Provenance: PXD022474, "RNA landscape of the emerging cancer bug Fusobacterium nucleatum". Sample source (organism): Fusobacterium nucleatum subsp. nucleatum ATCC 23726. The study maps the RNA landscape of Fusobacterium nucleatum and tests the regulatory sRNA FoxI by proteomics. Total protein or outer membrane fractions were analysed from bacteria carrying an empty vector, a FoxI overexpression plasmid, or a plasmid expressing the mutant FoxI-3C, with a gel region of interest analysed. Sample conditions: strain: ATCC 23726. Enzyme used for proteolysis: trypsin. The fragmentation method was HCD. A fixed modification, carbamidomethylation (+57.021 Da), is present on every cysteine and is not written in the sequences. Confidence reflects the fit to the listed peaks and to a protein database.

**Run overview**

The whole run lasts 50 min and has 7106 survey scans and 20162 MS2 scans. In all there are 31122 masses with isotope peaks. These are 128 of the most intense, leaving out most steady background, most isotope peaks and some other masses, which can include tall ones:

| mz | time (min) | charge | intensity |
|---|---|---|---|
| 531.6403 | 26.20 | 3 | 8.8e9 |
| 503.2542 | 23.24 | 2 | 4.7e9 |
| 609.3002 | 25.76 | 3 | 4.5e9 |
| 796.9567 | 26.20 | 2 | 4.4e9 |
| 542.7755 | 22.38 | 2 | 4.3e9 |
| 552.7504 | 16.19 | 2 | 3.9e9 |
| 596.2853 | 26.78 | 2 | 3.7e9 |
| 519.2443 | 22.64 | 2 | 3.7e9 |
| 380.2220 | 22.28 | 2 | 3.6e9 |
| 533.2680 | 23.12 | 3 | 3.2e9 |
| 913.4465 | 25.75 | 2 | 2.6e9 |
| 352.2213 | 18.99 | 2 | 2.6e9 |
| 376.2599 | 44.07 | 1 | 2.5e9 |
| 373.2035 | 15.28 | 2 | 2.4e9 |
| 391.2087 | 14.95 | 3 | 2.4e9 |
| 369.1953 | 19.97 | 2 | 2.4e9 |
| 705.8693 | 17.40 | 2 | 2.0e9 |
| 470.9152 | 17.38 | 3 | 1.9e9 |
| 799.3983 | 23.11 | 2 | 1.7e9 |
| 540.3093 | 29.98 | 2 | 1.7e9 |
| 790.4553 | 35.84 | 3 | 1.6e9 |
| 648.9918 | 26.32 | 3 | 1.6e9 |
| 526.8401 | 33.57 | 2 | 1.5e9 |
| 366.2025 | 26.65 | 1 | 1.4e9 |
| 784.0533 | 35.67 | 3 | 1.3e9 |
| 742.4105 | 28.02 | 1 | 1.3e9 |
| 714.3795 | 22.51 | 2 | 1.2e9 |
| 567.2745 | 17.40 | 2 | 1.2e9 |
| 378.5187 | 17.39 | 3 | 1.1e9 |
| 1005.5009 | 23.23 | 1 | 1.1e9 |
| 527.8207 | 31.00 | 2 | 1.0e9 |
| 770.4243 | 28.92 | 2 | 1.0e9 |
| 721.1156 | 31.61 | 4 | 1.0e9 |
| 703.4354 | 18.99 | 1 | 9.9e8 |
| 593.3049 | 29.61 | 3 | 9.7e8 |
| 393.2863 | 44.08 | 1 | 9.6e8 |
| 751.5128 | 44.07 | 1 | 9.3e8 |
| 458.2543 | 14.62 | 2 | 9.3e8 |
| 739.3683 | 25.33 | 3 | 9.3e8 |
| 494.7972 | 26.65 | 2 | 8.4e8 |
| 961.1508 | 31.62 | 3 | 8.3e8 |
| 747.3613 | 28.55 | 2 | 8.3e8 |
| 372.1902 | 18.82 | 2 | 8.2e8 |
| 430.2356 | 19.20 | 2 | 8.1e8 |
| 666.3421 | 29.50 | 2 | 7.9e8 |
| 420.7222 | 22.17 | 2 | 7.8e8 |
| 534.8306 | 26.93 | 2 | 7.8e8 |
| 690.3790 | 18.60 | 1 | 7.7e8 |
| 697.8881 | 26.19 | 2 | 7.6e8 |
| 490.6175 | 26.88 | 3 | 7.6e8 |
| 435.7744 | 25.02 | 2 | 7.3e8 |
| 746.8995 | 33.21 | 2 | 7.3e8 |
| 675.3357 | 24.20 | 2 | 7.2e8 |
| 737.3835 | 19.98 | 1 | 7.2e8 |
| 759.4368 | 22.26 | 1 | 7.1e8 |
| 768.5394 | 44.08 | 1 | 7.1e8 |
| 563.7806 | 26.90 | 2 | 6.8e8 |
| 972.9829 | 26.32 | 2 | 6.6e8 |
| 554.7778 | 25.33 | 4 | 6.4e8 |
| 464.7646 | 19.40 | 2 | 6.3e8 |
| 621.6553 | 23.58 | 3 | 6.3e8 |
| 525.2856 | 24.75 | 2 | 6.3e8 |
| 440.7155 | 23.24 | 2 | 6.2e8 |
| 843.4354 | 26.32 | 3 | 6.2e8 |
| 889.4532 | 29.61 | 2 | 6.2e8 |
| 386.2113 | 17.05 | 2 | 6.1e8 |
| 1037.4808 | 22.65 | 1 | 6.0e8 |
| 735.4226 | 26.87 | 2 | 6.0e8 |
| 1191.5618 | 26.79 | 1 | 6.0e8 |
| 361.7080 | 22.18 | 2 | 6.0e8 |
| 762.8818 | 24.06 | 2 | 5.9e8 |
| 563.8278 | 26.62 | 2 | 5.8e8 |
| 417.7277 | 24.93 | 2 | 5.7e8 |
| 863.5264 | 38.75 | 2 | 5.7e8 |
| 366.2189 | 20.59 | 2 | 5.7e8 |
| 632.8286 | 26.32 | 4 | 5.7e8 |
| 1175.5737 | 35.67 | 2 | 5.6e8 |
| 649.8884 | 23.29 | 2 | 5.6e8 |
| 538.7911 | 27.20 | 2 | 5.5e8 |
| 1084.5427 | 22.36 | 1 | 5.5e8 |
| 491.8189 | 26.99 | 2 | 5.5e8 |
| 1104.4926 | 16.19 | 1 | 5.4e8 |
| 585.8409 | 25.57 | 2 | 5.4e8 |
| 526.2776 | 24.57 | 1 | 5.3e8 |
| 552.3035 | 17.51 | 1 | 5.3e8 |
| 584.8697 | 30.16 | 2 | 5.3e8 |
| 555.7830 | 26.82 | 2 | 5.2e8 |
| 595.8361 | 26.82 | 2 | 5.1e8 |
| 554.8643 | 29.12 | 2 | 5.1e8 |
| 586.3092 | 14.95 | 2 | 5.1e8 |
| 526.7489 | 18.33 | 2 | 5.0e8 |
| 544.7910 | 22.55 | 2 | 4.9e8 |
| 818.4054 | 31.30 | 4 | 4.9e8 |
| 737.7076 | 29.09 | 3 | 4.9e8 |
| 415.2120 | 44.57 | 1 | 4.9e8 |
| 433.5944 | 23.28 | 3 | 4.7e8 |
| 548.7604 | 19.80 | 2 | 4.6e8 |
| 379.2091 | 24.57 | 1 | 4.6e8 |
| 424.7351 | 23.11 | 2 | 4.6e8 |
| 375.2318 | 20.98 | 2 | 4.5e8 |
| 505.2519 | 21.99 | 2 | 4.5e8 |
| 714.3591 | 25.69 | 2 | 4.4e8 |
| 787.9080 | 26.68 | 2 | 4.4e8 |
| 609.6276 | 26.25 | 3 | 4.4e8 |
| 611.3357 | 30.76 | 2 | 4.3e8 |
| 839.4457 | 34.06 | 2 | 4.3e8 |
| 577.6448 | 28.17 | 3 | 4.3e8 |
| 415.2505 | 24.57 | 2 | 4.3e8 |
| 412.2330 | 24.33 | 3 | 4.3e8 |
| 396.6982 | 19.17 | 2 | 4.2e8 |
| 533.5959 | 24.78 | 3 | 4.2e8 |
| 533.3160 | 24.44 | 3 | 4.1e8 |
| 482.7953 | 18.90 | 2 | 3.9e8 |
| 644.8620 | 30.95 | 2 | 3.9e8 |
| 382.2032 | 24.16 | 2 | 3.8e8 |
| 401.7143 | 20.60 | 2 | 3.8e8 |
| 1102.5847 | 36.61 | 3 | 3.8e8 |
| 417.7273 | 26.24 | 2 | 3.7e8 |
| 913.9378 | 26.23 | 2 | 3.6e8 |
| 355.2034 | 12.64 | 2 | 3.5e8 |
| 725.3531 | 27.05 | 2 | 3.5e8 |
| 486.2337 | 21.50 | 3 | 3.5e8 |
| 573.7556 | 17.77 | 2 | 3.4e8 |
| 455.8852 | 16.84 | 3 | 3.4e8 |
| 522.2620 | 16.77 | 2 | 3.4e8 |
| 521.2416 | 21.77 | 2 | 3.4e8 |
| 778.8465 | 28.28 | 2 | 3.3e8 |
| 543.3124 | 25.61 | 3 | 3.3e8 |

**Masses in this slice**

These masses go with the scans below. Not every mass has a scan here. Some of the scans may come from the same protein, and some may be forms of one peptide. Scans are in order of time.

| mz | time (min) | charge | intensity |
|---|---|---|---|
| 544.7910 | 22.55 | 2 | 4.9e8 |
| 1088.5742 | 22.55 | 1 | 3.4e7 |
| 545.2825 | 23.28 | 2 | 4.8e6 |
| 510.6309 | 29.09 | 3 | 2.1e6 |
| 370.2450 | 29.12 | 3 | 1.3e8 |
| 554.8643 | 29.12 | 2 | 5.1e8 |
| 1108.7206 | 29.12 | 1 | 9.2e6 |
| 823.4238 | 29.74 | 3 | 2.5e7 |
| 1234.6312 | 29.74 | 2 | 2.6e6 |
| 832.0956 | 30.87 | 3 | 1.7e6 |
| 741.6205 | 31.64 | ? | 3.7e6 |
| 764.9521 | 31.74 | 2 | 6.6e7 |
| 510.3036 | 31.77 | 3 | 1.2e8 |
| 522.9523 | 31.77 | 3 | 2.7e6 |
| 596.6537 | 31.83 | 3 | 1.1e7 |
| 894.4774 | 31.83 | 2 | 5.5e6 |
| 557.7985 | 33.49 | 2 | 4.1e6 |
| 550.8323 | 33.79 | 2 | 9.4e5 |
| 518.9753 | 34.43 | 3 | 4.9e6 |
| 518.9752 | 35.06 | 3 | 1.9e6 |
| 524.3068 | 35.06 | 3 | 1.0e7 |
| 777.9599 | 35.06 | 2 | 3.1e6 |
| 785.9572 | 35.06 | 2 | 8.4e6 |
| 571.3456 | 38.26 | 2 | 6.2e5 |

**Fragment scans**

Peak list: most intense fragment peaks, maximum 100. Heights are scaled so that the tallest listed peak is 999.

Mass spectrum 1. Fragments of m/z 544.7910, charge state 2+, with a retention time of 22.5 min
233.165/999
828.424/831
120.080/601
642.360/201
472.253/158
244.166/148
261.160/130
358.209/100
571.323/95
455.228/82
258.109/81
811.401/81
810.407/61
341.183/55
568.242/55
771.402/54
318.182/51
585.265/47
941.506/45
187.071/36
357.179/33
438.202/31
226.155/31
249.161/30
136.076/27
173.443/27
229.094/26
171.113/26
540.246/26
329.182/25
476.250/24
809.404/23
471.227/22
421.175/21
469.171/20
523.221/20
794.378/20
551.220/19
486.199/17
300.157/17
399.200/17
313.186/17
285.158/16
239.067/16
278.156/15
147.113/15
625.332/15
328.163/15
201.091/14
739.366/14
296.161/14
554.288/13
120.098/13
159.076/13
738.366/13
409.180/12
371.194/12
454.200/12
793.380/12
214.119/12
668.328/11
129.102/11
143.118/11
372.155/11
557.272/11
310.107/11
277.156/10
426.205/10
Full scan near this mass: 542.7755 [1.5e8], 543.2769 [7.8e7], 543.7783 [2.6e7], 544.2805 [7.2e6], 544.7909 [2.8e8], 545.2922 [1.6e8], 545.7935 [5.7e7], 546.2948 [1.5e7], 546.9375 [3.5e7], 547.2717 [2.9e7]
Marked peaks: immonium F 120.08, y(1)-18 129.10, internal IG-28 143.12, y(1) 147.11, internal GE-28 159.08, internal IG 171.11, internal GE 187.07, internal VN 214.12, y(2)-18 226.16, internal NN 229.09, a(2) 233.17, y(2) 244.17, internal GEA 258.11, b(2) 261.16, internal AVN 285.16, internal IGE 300.16, b(3) 318.18, internal VNN 328.16, y(3)-17 341.18, internal GEAV 357.18, y(3) 358.21, internal IGEA 371.19, internal AVNN 399.20, y(4)-17 455.23, y(4) 472.25, y(5) 571.32, y(6)-17 625.33, y(6) 642.36, y(7) 771.40, y(8)-18 810.41, y(8)-17 811.40, y(8) 828.42, y(9) 941.51
Ranking:
- FIGEAVNNPK (confidence 0.99)
Protein: Phosphoglycerate kinase (pgk, Q8RFN7)

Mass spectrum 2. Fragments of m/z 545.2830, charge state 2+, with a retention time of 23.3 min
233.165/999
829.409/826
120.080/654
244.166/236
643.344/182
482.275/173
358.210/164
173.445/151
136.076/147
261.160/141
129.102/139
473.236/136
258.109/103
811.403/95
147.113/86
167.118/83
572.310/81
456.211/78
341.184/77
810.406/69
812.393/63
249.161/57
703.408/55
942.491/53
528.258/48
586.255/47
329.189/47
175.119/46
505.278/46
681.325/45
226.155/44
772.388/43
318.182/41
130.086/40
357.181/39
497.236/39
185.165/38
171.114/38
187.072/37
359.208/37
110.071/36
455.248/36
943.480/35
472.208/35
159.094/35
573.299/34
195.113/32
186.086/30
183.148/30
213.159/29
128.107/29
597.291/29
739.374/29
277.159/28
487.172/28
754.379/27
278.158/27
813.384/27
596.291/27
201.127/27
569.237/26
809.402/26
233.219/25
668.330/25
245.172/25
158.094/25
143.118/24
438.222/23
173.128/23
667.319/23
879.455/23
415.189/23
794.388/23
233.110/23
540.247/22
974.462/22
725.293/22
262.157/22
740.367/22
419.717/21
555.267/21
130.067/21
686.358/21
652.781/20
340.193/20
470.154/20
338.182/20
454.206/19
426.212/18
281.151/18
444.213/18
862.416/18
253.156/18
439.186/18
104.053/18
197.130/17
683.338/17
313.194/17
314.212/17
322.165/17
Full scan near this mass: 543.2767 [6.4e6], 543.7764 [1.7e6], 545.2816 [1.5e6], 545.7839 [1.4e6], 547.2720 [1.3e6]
Against scan 1, the neutral mass is about 0.98 Da heavier. Recurring here: that scan's b(2), b(3), y(1), y(2) and y(3). Shifted by that mass: scan 1's y(4) to 473.24, y(5) to 572.31, y(6) to 643.34, y(7) to 772.39, y(8) to 829.41.
Marked peaks: immonium F 120.08, y(1)-18 129.10, y(1)-17 130.09, internal IG-28 143.12, y(1) 147.11, internal IG 171.11, internal GE 187.07, y(2)-18 226.16, a(2) 233.17, y(2) 244.17, internal GEA 258.11, b(2) 261.16, b(3) 318.18, y(3)-17 341.18, internal GEAV 357.18, y(3) 358.21, y(4)-17 456.21, y(4) 473.24, y(5) 572.31, y(6) 643.34, y(7)-18 754.38, y(7) 772.39, y(8)-18 811.40, y(8) 829.41, y(9) 942.49
Ranking:
- FIGEAVN(+0.98)NPK (confidence 0.98)
Protein: Phosphoglycerate kinase (pgk, Q8RFN7)

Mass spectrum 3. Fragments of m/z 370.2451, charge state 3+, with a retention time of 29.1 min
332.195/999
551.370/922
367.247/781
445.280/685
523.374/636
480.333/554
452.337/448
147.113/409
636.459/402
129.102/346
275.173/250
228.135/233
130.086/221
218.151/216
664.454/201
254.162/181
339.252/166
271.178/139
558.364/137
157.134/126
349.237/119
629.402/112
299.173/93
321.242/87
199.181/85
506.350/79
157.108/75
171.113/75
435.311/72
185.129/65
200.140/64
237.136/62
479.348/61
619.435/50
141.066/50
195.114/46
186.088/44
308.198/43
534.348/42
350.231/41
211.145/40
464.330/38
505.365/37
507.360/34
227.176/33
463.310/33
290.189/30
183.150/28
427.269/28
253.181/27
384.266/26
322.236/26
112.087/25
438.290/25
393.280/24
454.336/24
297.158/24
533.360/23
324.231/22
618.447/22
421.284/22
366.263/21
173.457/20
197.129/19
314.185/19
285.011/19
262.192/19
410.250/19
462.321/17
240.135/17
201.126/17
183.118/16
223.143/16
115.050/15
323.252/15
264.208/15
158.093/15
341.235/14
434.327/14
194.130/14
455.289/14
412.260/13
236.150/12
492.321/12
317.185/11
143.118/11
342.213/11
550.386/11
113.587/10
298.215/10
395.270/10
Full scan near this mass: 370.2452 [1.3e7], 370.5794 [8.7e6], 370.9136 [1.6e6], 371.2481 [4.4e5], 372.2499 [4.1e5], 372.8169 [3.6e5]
Marked peaks: immonium R-17 112.09, internal GG 115.05, y(1)-18 129.10, y(1)-17 130.09, internal LG-28 143.12, y(1) 147.11, internal IA-28 157.13, internal LG 171.11, internal PL-28 183.15, internal IA 185.13, internal GGA 186.09, internal LI-28 199.18, y(2)-18 200.14, y(2)-17 201.13, internal PL 211.15, y(2) 218.15, y(5)^2 223.14, internal LI 227.18, internal LGG 228.14, b(2)-18 236.15, b(2)-17 237.14, b(2) 254.16, y(3) 275.17, internal LIA 298.22, internal LGGA 299.17, y(4)-18 314.19, internal PLI 324.23, y(4) 332.20, a(3) 339.25, b(3)-18 349.24, b(3) 367.25, internal PLIA 395.27, y(5) 445.28, a(4) 452.34, b(4)-18 462.32, b(4)-17 463.31, b(4) 480.33, a(5) 523.37, b(5)-18 533.36, b(5)-17 534.35, b(5) 551.37, y(6) 558.36, y(7) 629.40, a(6) 636.46, b(6) 664.45
Ranking:
- RPLIAILGGAK (confidence 0.99)
Protein: Phosphoglycerate kinase (pgk, Q8RFN7)

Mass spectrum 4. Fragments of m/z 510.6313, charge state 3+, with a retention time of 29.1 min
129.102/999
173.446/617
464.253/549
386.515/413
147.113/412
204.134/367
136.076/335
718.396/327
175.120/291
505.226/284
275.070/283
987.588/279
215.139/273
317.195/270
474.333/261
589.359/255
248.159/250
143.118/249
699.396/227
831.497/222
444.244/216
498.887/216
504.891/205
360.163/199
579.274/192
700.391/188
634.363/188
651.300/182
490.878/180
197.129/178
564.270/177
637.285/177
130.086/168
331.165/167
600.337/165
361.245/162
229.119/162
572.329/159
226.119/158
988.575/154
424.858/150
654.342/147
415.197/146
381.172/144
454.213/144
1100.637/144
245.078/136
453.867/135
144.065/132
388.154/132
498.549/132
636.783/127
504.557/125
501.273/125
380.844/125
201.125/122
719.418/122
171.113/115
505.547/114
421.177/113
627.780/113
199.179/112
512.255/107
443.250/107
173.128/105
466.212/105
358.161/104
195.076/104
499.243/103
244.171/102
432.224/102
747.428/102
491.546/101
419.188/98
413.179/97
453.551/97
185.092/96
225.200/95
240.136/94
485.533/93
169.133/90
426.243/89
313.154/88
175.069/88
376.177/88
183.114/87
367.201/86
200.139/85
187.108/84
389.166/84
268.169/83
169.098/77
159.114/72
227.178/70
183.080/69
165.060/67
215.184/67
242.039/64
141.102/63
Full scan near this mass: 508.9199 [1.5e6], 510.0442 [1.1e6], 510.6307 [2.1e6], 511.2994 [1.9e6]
Marked peaks: y(1)-18 129.10, y(1)-17 130.09, y(1) 147.11, a(2) 159.11, b(2)-18 169.10, b(2) 187.11, y(2) 248.16, internal SDK 331.17, internal IEN(+0.98) 358.16, y(3) 361.25, internal N(+0.98)LLT 443.25, internal SDKI 444.24, y(4) 474.33, y(5)-17 572.33, y(5) 589.36, b(6) 600.34, b(7) 699.40, y(6)-18 700.39, y(6) 718.40, y(7) 831.50, y(9) 987.59, y(10) 1100.64
Ranking:
- VSDKIGVIEN(+0.98)LLTK (confidence 0.98)
Protein: Phosphoglycerate kinase (pgk, Q8RFN7)

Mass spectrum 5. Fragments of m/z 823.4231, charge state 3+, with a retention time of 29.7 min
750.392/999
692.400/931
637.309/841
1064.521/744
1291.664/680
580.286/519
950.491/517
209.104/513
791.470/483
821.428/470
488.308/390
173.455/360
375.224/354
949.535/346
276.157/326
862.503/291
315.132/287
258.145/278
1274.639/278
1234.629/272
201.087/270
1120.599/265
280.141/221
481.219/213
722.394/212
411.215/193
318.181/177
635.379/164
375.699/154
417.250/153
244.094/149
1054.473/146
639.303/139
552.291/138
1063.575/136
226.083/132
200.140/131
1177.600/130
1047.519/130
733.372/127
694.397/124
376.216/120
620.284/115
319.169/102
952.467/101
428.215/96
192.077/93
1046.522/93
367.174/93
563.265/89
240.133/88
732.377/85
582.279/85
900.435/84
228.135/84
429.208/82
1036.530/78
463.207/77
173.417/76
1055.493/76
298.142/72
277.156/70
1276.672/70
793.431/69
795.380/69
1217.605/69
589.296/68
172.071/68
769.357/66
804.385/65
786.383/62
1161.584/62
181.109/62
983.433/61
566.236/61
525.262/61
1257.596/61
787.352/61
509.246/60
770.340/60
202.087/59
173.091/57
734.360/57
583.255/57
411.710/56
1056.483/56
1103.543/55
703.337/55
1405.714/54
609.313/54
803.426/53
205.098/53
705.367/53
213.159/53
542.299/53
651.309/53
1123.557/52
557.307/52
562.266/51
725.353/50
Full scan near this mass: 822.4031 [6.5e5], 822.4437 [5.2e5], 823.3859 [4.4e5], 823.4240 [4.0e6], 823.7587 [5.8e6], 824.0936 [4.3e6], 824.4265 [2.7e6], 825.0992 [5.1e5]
Marked peaks: internal GN 172.07, internal AE-28 173.09, a(2) 181.11, internal NI-28 200.14, internal AE 201.09, internal GF 205.10, b(2) 209.10, internal LV 213.16, internal EN-18 226.08, internal NI 228.14, internal EN 244.09, y(2)-18 258.15, y(2) 276.16, b(3) 280.14, internal AEN 315.13, internal GFL 318.18, b(4) 367.17, y(3) 375.22, b(8)^2 375.70, b(9)^2 411.22, internal VGFL 417.25, internal IAEN 428.22, b(5)-18 463.21, b(5) 481.22, y(4) 488.31, y(11)-17^2 552.29, b(6)-18 562.27, b(6)-17 563.27, b(6) 580.29, b(12)^2 589.30, y(12)-17^2 609.31, b(7)-17 620.28, y(5) 635.38, b(7) 637.31, y(6) 692.40, b(15)^2 703.34, a(8) 722.39, b(8)-18 732.38, b(8)-17 733.37, b(8) 750.39, y(7) 791.47, a(9) 793.43, b(17)-17^2 795.38, b(9)-18 803.43, b(9) 821.43, y(8) 862.50, y(9) 949.54, b(22)^2 1047.52, y(10) 1063.58, b(11) 1064.52, y(11) 1120.60, b(24)^2 1161.58, b(12) 1177.60, b(13)-17 1217.61, b(13) 1234.63, y(13)-17 1274.64, y(13) 1291.66
Ranking:
- AHASNVGIAENIGNGNSAVGFLVEK (confidence 0.99)
Protein: Phosphoglycerate kinase (pgk, Q8RFN7)

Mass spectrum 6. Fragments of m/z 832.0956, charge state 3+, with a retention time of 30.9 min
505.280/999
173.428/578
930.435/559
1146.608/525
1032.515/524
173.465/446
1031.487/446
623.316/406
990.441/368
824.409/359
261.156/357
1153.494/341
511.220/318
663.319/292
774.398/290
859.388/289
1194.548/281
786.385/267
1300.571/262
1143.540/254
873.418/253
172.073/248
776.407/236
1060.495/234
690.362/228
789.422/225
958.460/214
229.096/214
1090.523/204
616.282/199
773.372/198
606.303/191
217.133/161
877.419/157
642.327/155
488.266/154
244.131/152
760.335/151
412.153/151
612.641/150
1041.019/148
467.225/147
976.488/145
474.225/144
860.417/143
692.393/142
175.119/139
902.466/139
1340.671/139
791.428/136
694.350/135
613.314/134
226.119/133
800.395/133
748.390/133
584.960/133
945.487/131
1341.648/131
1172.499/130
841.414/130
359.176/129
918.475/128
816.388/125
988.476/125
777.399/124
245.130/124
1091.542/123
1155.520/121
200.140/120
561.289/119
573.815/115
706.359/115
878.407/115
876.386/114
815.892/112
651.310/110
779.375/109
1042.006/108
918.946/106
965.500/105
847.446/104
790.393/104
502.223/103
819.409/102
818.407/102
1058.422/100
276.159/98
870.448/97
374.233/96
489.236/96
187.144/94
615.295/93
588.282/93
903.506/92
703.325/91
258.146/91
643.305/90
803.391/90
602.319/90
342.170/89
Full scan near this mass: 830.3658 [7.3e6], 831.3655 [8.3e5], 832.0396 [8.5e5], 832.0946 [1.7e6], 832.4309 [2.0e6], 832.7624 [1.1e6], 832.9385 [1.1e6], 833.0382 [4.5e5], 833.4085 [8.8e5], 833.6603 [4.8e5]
Marked peaks: y(2)-18 258.15, y(2) 276.16, b(6)-18 588.28, b(12)^2 602.32, b(6) 606.30, b(7) 663.32, y(6) 692.39, b(16)^2 773.37, b(8) 776.41, y(16)-17^2 815.89, y(16)-17^2 13C 816.39, y(16)^2 824.41, b(9) 847.45, b(10)-18 958.46, b(10) 976.49, b(11) 1090.52
Ranking:
- (+26.02)-AHASNVGIAENIGNGNSAVGFLVEK (confidence 0.25)
Protein: Phosphoglycerate kinase (pgk, Q8RFN7), if the peptide is right

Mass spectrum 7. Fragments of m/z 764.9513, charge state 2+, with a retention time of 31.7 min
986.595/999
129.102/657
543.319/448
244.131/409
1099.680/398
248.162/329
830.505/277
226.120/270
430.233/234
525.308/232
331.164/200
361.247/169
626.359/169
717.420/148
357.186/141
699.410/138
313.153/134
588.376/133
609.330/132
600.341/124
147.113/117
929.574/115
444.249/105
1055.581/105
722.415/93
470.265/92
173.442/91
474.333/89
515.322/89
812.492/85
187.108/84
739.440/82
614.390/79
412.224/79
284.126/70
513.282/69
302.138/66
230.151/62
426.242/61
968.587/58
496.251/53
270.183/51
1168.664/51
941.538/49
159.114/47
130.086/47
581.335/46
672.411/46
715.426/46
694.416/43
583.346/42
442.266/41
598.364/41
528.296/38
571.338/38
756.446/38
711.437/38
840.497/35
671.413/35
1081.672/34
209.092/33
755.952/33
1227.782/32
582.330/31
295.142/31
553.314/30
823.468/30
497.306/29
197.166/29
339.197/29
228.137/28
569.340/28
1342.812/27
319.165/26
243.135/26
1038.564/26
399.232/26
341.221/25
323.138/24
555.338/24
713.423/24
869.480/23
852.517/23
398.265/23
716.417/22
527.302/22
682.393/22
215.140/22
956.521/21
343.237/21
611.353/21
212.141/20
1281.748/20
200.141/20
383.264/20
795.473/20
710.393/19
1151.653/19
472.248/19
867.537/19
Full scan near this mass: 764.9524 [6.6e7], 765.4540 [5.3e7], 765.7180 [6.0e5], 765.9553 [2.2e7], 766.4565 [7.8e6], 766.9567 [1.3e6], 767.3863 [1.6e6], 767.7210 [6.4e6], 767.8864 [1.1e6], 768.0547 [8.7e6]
Against scan 4, the neutral mass is about 0.98 Da lighter. Recurring here: scan 4's b(2), b(6), b(7), y(1), y(2), y(3) and y(4). Moved by the same mass: that scan's y(5) to 588.38, y(6) to 717.42, y(7) to 830.51, y(9) to 986.60.
Marked peaks: y(1)-18 129.10, y(1)-17 130.09, y(1) 147.11, a(2) 159.11, b(2) 187.11, internal NL-28 200.14, internal LT 215.14, internal NL 228.14, y(2)-18 230.15, internal IE 243.14, internal DK 244.13, y(2) 248.16, internal IGV 270.18, b(3)-18 284.13, b(3) 302.14, internal SDK-18 313.15, internal SDK 331.16, internal NLL 341.22, y(3)-18 343.24, y(3) 361.25, b(4)-18 412.22, b(4) 430.23, internal NLLT 442.27, internal SDKI 444.25, internal IENL 470.27, y(4) 474.33, a(5) 515.32, b(5)-18 525.31, b(10)^2 528.30, b(5) 543.32, b(6)-18 582.33, y(5) 588.38, b(6) 600.34, y(11)^2 614.39, a(7) 671.41, b(7) 699.41, y(13)^2 715.43, y(6) 717.42, parent-18^2 755.95, parent-17^2 756.45, b(8)-17 795.47, b(8) 812.49, y(7) 830.51, y(8) 929.57, b(9) 941.54, y(9)-18 968.59, y(9) 986.60, b(10)-17 1038.56, b(10) 1055.58, y(10)-18 1081.67, y(10) 1099.68, b(11) 1168.66, y(11) 1227.78, b(12) 1281.75, y(12) 1342.81
Ranking:
- VSDKIGVIENLLTK (confidence 0.99)
Protein: Phosphoglycerate kinase (pgk, Q8RFN7)

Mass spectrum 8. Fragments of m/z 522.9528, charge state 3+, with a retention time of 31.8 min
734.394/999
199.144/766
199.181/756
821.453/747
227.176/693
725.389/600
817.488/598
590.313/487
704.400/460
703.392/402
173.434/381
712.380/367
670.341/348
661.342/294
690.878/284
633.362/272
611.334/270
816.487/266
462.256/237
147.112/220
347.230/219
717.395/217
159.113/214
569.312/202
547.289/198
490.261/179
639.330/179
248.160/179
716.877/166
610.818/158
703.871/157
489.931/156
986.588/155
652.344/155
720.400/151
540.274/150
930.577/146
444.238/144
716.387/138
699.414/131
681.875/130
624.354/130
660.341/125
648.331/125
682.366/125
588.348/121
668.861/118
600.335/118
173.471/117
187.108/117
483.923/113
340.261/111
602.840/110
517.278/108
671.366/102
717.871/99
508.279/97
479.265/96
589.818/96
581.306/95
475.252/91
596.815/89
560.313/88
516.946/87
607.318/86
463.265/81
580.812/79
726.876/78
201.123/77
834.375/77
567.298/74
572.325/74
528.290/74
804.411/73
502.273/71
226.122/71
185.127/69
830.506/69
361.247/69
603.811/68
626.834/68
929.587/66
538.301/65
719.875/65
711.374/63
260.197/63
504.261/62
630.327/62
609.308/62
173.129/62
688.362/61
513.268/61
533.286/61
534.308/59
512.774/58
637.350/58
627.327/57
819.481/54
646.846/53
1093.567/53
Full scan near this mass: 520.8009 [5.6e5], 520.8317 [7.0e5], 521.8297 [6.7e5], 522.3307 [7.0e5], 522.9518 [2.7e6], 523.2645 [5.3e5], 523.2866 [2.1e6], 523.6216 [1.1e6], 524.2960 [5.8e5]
Compared with scan 7, this peptide measures about 37.95 Da heavier. The peaks in common include scan 7's b(2), b(6), b(7), y(1), y(2) and y(3). Moved by the same mass, divided by the ion's charge: scan 7's y(11)^2 to 633.36, y(13)^2 to 734.39.
Marked peaks: y(1) 147.11, a(2) 159.11, b(2) 187.11, y(2) 248.16, y(3) 361.25, y(8)-18^2 475.25, y(13)^3 489.93, y(13)^3 13C 490.26, y(9)-17^2 504.26, y(9)^2 512.77, parent-18^3 516.95, parent-17^3 517.28, y(10)-18^2 560.31, y(10)^2 569.31, b(6) 600.34, b(11)^2 603.81, y(11)-18^2 624.35, y(11)^2 633.36, b(12)^2 660.34, y(12)-18^2 681.88, b(7)-17 682.37, y(12)^2 690.88, b(7) 699.41, y(13)-18^2 725.39, y(13)^2 734.39
Ranking:
- VSDKIGVIENLLTK, carrying a calcium ion in place of two protons (+37.947 Da) at an undetermined site (confidence 0.90)
Protein: Phosphoglycerate kinase (pgk, Q8RFN7)

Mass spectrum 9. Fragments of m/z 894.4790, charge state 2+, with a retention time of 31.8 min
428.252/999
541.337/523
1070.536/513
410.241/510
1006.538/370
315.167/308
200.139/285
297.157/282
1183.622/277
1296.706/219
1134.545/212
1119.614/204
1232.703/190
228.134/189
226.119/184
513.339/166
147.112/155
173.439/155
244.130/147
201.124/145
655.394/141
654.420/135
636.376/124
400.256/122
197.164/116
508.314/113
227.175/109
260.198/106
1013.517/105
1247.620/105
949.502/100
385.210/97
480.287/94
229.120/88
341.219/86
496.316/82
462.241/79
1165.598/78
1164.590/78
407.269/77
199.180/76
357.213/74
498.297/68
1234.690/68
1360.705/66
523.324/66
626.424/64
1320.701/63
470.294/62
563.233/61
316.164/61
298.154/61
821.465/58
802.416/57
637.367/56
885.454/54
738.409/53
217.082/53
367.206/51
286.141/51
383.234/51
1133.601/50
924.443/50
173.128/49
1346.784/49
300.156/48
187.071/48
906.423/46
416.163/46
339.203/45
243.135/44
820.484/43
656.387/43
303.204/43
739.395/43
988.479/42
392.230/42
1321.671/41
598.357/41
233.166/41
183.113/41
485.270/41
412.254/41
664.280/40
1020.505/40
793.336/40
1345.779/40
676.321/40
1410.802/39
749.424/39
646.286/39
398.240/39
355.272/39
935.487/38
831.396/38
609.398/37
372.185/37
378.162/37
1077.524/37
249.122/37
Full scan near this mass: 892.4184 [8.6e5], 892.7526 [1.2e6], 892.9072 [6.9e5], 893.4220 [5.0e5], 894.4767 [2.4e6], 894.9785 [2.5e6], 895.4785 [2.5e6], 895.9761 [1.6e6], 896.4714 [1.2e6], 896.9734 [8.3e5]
Marked peaks: y(1) 147.11, b(2) 187.07, internal IGG 228.13, y(2) 260.20, b(3)-18 297.16, b(3) 315.17, internal LIGG 341.22, internal KIL 355.27, internal DKI 357.21, a(4) 400.26, y(3) 407.27, b(4)-18 410.24, b(4) 428.25, y(4) 508.31, a(5) 513.34, b(5)-18 523.32, b(5) 541.34, a(6) 626.42, y(5)-18 637.37, b(6) 654.42, y(5) 655.39, y(6) 802.42, y(7)-64 885.45, y(9)-64 1013.52, y(8) 1020.51, y(10)-64 1070.54, y(9) 1077.52, y(10) 1134.55, y(11)-64 1183.62, y(11) 1247.62, y(12)-64 1296.71, y(12) 1360.71
Ranking:
- ADKILIGGAM(+15.99)M(+15.99)FTFLK (confidence 0.99)
Protein: Phosphoglycerate kinase (pgk, Q8RFN7)

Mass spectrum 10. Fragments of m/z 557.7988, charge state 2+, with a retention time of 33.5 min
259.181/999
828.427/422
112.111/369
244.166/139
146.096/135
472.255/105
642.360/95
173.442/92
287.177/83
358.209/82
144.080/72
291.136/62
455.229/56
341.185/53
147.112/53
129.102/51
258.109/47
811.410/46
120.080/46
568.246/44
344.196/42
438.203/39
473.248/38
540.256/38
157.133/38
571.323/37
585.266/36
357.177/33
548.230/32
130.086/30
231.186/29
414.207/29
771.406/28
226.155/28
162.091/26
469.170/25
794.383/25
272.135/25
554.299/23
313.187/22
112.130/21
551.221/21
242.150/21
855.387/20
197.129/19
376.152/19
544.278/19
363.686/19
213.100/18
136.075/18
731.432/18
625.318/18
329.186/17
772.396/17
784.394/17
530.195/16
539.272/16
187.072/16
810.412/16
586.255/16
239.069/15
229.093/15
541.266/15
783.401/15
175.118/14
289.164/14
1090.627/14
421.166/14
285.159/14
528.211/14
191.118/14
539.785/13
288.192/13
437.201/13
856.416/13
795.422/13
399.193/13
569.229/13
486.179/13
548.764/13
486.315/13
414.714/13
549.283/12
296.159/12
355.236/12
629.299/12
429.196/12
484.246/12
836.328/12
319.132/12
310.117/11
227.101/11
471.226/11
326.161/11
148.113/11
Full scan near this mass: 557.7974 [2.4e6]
Against scan 1, this peptide measures about 26.02 Da heavier. The peaks in common include that scan's y(1), y(2), y(3), y(4), y(5), y(6), y(7) and y(8). Shifted by that mass: that scan's b(2) to 287.18, b(3) to 344.20.
Marked peaks: immonium F 120.08, y(1)-18 129.10, y(1)-17 130.09, a(1) 146.10, y(1) 147.11, internal GE 187.07, y(2)-18 226.16, internal NN 229.09, y(2) 244.17, internal GEA 258.11, a(2) 259.18, internal AVN 285.16, b(2) 287.18, y(3)-17 341.19, b(3) 344.20, internal GEAV 357.18, y(3) 358.21, y(8)^2 414.71, b(4)-18 455.23, y(4) 472.26, b(4) 473.25, b(5) 544.28, parent-17^2 549.28, y(5)-17 554.30, y(5) 571.32, y(6) 642.36, y(7) 771.41, y(8)-18 810.41, y(8)-17 811.41, y(8) 828.43
Ranking:
- (+26.02)-FIGEAVNNPK (confidence 0.75)
Protein: Phosphoglycerate kinase (pgk, Q8RFN7), if the peptide is right

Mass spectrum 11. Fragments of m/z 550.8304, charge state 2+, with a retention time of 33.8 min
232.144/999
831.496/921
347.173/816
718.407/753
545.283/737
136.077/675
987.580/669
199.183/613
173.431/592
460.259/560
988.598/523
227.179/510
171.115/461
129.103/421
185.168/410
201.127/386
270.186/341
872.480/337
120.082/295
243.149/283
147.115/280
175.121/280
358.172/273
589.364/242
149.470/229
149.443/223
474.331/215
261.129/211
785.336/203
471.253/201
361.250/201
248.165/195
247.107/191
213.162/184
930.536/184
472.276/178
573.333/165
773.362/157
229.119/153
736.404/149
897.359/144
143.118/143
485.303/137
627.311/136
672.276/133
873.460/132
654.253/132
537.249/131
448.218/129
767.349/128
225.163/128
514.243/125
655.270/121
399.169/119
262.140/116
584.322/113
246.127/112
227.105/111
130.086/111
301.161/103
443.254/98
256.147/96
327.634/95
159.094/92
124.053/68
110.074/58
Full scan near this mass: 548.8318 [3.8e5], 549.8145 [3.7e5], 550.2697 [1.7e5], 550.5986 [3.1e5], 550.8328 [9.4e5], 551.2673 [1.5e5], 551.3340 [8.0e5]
Against scan 4, this peptide measures about 429.23 Da lighter. The peaks in common include scan 4's y(1), y(2), y(3), y(4), y(5), y(6), y(7) and y(9). Moved by the same mass: that scan's b(6) to 171.12 (b(2) here).
Marked peaks: y(1)-18 129.10, y(1)-17 130.09, a(2) 143.12, y(1) 147.12, b(2) 171.12, y(2) 248.17, b(3) 270.19, y(3) 361.25, internal N(+0.98)LLT 443.25, internal IEN(+0.98)L 471.25, y(4) 474.33, y(5) 589.36, y(6) 718.41, y(7) 831.50, y(9) 987.58
Ranking:
- IGVIEN(+0.98)LLTK (confidence 0.99)
Protein: Phosphoglycerate kinase (pgk, Q8RFN7)

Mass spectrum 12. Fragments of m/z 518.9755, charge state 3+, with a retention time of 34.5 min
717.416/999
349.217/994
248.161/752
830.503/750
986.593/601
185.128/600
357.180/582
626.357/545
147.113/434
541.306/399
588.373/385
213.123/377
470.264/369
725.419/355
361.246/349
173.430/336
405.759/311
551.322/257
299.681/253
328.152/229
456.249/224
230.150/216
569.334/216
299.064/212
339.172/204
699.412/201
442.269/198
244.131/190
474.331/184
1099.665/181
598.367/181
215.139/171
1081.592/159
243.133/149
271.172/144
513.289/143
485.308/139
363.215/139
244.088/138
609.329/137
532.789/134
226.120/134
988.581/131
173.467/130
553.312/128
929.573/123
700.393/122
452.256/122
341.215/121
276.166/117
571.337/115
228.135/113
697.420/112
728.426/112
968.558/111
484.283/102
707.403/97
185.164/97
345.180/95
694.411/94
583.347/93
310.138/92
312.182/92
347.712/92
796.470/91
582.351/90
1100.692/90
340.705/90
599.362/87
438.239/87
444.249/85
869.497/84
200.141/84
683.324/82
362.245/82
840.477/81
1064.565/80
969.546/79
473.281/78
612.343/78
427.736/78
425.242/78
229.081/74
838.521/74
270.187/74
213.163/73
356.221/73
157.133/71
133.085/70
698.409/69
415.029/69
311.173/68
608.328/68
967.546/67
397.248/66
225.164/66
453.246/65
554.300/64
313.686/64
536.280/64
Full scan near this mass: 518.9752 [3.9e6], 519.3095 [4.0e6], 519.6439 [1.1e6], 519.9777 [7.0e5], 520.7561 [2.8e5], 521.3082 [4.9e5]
Compared with scan 7, the neutral mass is about 26.02 Da heavier. Shared peaks include scan 7's y(3), y(4), y(5), y(6), y(7), y(8), y(9) and y(10). Moved by the same mass: scan 7's b(2) to 213.12, b(3) to 328.15, b(4) to 456.25, b(5) to 569.33, b(6) to 626.36.
Marked peaks: y(1) 147.11, a(2) 185.13, internal NL-28 200.14, b(2) 213.12, internal LT 215.14, internal NL 228.14, y(2)-18 230.15, internal IE 243.13, internal DK 244.13, y(2) 248.16, b(5)-18^2 276.17, b(3)-18 310.14, b(3) 328.15, internal IEN 357.18, y(3) 361.25, b(7)^2 363.22, b(4)-18 438.24, internal NLLT 442.27, internal SDKI 444.25, b(4) 456.25, internal IENL 470.26, y(4) 474.33, b(9)^2 484.28, b(10)-17^2 532.79, b(10)^2 541.31, b(5)-18 551.32, b(5) 569.33, y(5)-17 571.34, y(5) 588.37, b(6)-17 609.33, b(6) 626.36, y(6)-18 699.41, y(6)-17 700.39, b(7)-18 707.40, y(6) 717.42, b(7) 725.42, y(7) 830.50, y(8) 929.57, b(9) 967.55, y(9) 986.59, b(10)-17 1064.57, b(10) 1081.59, y(10) 1099.67
Ranking:
- (+26.02)-VSDKIGVIENLLTK (confidence 0.65)
Protein: Phosphoglycerate kinase (pgk, Q8RFN7), if the peptide is right

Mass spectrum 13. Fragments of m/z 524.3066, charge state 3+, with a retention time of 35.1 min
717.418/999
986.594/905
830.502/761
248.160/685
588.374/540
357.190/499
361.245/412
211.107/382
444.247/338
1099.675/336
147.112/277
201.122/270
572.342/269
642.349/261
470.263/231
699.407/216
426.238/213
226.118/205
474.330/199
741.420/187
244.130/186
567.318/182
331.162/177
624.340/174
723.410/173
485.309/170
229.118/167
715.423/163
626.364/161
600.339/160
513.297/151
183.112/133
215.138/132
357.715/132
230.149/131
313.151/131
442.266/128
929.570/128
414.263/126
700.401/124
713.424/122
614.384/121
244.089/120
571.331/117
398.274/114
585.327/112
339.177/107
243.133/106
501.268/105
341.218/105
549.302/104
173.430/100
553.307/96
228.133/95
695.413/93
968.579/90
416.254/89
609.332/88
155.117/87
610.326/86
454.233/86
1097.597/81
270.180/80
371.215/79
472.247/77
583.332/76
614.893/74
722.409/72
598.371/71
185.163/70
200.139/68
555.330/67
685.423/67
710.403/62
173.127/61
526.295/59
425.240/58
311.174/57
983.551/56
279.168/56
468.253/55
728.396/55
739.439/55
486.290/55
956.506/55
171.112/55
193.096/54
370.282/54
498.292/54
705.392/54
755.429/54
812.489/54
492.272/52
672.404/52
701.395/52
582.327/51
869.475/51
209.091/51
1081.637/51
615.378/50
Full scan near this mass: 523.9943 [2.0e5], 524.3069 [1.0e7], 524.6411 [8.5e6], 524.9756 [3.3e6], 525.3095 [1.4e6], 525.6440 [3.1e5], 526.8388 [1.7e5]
Compared with scan 7, this peptide measures about 42.01 Da heavier. The peaks in common include that scan's y(5), y(6), y(7), y(8), y(9), y(10), y(11)^2 and y(13)^2. Shifted by that mass: that scan's b(2) to 229.12, b(4) to 472.25, b(5) to 585.33, b(6) to 642.35, b(7) to 741.42.
Marked peaks: y(1) 147.11, internal IG 171.11, internal NL-28 200.14, a(2) 201.12, b(2)-18 211.11, internal LT 215.14, internal NL 228.13, b(2) 229.12, y(2)-18 230.15, internal IE 243.13, internal DK 244.13, y(2) 248.16, internal IGV 270.18, internal SDK-18 313.15, internal SDK 331.16, internal NLL 341.22, y(3) 361.25, b(7)^2 371.22, internal NLLT 442.27, a(4) 444.25, b(4)-18 454.23, internal IENL 470.26, b(4) 472.25, y(4) 474.33, b(9)^2 492.27, b(10)^2 549.30, b(5)-18 567.32, b(5) 585.33, y(5) 588.37, y(11)^2 614.38, b(6)-18 624.34, b(6) 642.35, y(6)-18 699.41, y(6)-17 700.40, a(7) 713.42, y(13)^2 715.42, y(6) 717.42, b(7)-18 723.41, b(7) 741.42, y(7)-18 812.49, y(7) 830.50, y(8) 929.57, y(9)-18 968.58, b(9) 983.55, y(9) 986.59, b(10) 1097.60, y(10) 1099.68
Ranking:
- (+42.01)-VSDKIGVIENLLTK (confidence 0.80)
Protein: Phosphoglycerate kinase (pgk, Q8RFN7), if the peptide is right

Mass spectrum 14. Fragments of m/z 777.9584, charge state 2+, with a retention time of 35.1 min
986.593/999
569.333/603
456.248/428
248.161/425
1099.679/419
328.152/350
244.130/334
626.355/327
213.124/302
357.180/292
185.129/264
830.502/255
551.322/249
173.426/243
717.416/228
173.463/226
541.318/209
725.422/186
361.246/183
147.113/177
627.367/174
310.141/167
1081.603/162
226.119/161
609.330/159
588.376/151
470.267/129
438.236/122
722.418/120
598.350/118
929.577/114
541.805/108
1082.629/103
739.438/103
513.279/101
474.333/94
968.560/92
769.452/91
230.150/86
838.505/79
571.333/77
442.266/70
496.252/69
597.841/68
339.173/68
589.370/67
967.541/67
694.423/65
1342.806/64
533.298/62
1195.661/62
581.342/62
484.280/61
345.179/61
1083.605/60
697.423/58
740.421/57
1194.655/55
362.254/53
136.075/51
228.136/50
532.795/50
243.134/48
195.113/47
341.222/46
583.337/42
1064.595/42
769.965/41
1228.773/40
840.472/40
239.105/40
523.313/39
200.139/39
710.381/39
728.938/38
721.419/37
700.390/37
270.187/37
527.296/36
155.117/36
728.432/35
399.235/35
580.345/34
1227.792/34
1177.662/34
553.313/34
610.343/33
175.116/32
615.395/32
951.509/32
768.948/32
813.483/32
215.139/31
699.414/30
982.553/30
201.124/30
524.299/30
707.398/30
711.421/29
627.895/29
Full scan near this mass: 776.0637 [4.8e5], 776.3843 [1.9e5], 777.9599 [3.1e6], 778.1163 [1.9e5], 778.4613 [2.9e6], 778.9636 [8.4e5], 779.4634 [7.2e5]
Compared with scan 7, this peptide measures about 26.01 Da heavier. Shared peaks include scan 7's y(5), y(6), y(7), y(8), y(9), y(10), y(11) and y(12). Shifted by that mass: scan 7's b(2) to 213.12, b(3) to 328.15, b(4) to 456.25, b(5) to 569.33, b(6) to 626.36.
Marked peaks: y(1) 147.11, a(2) 185.13, b(2)-18 195.11, internal NL-28 200.14, b(2) 213.12, internal LT 215.14, internal NL 228.14, y(2)-18 230.15, internal IE 243.13, internal DK 244.13, y(2) 248.16, b(3)-18 310.14, b(3) 328.15, internal NLL 341.22, internal IEN 357.18, y(3) 361.25, b(4)-18 438.24, internal NLLT 442.27, b(4) 456.25, y(4) 474.33, b(9)^2 484.28, b(10)-17^2 532.80, b(10)-17^2 13C 533.30, b(5)-18 551.32, b(5) 569.33, y(5) 588.38, b(11)^2 597.84, b(6)-17 609.33, b(6) 626.36, a(7) 697.42, y(6)-18 699.41, y(6)-17 700.39, y(6) 717.42, b(7) 725.42, parent-18^2 768.95, parent-17^2 769.45, y(7)-17 813.48, y(7) 830.50, b(8) 838.51, y(8) 929.58, b(9) 967.54, y(9) 986.59, b(10) 1081.60, y(10) 1099.68, b(11)-17 1177.66, y(11) 1227.79, y(12) 1342.81
Ranking:
- (+26.02)-VSDKIGVIENLLTK (confidence 0.85)
Protein: Phosphoglycerate kinase (pgk, Q8RFN7)

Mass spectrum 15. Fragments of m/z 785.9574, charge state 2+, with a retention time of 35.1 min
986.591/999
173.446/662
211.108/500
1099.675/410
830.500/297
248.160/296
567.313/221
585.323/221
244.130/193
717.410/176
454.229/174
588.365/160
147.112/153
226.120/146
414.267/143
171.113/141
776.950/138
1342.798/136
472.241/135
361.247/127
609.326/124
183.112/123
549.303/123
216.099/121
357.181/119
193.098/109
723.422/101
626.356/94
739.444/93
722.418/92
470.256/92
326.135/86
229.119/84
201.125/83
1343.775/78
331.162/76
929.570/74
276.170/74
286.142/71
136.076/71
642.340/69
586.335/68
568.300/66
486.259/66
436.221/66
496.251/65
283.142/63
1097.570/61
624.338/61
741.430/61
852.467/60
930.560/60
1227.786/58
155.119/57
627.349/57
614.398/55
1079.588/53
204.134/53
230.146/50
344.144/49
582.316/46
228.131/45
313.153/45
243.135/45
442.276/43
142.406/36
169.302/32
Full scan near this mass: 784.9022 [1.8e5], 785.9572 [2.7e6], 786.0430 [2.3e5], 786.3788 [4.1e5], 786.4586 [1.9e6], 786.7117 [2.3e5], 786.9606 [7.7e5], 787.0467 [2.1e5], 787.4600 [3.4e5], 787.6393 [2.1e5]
Relative to scan 7, this peptide measures about 42.01 Da heavier. The peaks in common include that scan's y(6), y(7), y(8), y(9), y(10), y(11), y(11)^2 and y(12). Moved by the same mass: scan 7's b(2) to 229.12, b(3) to 344.14, b(4) to 472.24, b(5) to 585.32, b(6) to 642.34.
Marked peaks: y(1) 147.11, internal IG 171.11, a(2) 201.13, b(2)-18 211.11, b(2) 229.12, y(2)-18 230.15, internal IE 243.14, internal DK 244.13, y(2) 248.16, internal SDK-18 313.15, b(3)-18 326.14, internal SDK 331.16, b(3) 344.14, y(3) 361.25, b(4)-18 454.23, b(4) 472.24, b(10)^2 549.30, b(5)-18 567.31, b(5)-17 568.30, b(5) 585.32, y(5) 588.37, y(11)^2 614.40, b(6)-18 624.34, b(6) 642.34, y(6) 717.41, parent-18^2 776.95, y(7) 830.50, y(8) 929.57, y(9) 986.59, b(10)-18 1079.59, b(10) 1097.57, y(10) 1099.68, y(11) 1227.79, y(12) 1342.80
Ranking:
- (+42.01)-VSDKIGVIENLLTK (confidence 0.90)
Protein: Phosphoglycerate kinase (pgk, Q8RFN7)

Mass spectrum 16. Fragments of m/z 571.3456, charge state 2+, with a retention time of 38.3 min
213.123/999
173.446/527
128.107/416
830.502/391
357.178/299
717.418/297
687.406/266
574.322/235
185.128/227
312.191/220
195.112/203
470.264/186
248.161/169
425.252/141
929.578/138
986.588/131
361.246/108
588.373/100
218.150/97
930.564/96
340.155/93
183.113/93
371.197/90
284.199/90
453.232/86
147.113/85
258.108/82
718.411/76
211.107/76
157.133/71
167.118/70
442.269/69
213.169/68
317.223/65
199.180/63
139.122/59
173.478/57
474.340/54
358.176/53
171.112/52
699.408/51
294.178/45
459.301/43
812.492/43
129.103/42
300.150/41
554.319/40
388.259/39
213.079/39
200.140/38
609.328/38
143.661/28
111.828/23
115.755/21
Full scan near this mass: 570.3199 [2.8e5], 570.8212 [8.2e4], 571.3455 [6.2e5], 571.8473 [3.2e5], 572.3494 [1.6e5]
Against scan 15, the neutral mass is about 429.22 Da lighter. Recurring here: that scan's y(1), y(2), y(3), y(5), y(6), y(7), y(8) and y(9). Shifted by that mass: scan 15's b(6) to 213.12 (b(2) here).
Marked peaks: a(1) 128.11, y(1)-18 129.10, y(1) 147.11, a(2) 185.13, b(2)-18 195.11, b(2) 213.12, y(2) 248.16, a(3) 284.20, b(3)-18 294.18, b(3) 312.19, internal IEN 357.18, y(3) 361.25, internal NLLT 442.27, internal IENL 470.26, b(5) 554.32, y(5) 588.37, y(6)-18 699.41, y(6) 717.42, y(7)-18 812.49, y(7) 830.50, y(8) 929.58, y(9) 986.59
Ranking:
- (+42.01)-IGVIENLLTK (confidence 0.85)
Protein: Phosphoglycerate kinase (pgk, Q8RFN7)

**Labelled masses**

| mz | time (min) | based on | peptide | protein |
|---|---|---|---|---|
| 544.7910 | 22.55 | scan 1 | FIGEAVNNPK | pgk |
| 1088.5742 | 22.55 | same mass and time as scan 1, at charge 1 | FIGEAVNNPK | pgk |
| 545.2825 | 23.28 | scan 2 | FIGEAVN(+0.98)NPK | pgk |
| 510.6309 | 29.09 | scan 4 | VSDKIGVIEN(+0.98)LLTK | pgk |
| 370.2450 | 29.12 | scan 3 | RPLIAILGGAK | pgk |
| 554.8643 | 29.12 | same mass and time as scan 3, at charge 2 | RPLIAILGGAK | pgk |
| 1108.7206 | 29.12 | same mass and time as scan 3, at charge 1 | RPLIAILGGAK | pgk |
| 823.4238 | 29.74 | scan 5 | AHASNVGIAENIGNGNSAVGFLVEK | pgk |
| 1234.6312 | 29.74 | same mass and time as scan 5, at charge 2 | AHASNVGIAENIGNGNSAVGFLVEK | pgk |
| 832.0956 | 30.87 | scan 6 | (+26.02)-AHASNVGIAENIGNGNSAVGFLVEK (only a guess) | pgk, if the peptide is right |
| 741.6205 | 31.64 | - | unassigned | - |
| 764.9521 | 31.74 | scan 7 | VSDKIGVIENLLTK | pgk |
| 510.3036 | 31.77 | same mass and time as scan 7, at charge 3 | VSDKIGVIENLLTK | pgk |
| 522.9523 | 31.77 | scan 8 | VSDKIGVIENLLTK, carrying a calcium ion in place of two protons (+37.947 Da) at an undetermined site | pgk |
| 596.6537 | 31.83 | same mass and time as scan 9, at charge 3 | ADKILIGGAM(+15.99)M(+15.99)FTFLK | pgk |
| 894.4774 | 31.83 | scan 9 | ADKILIGGAM(+15.99)M(+15.99)FTFLK | pgk |
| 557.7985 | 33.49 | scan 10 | (+26.02)-FIGEAVNNPK (uncertain) | pgk, if the peptide is right |
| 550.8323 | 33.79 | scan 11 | IGVIEN(+0.98)LLTK | pgk |
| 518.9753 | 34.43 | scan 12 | (+26.02)-VSDKIGVIENLLTK (uncertain) | pgk, if the peptide is right |
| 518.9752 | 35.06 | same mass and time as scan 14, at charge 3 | (+26.02)-VSDKIGVIENLLTK | pgk |
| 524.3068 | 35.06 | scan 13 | (+42.01)-VSDKIGVIENLLTK (uncertain) | pgk, if the peptide is right |
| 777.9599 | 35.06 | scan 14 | (+26.02)-VSDKIGVIENLLTK | pgk |
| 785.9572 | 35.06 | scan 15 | (+42.01)-VSDKIGVIENLLTK | pgk |
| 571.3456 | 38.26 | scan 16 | (+42.01)-IGVIENLLTK | pgk |

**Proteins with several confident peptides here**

- Scans 1, 2, 3, 4, 5, 7, 8, 9, 11, 14, 15 and 16: 6 peptides of Phosphoglycerate kinase (pgk, Q8RFN7). These scans cover residues 156-180 and 184-234 of its 398 residues. Scans 6, 10, 12 and 13 may belong here too.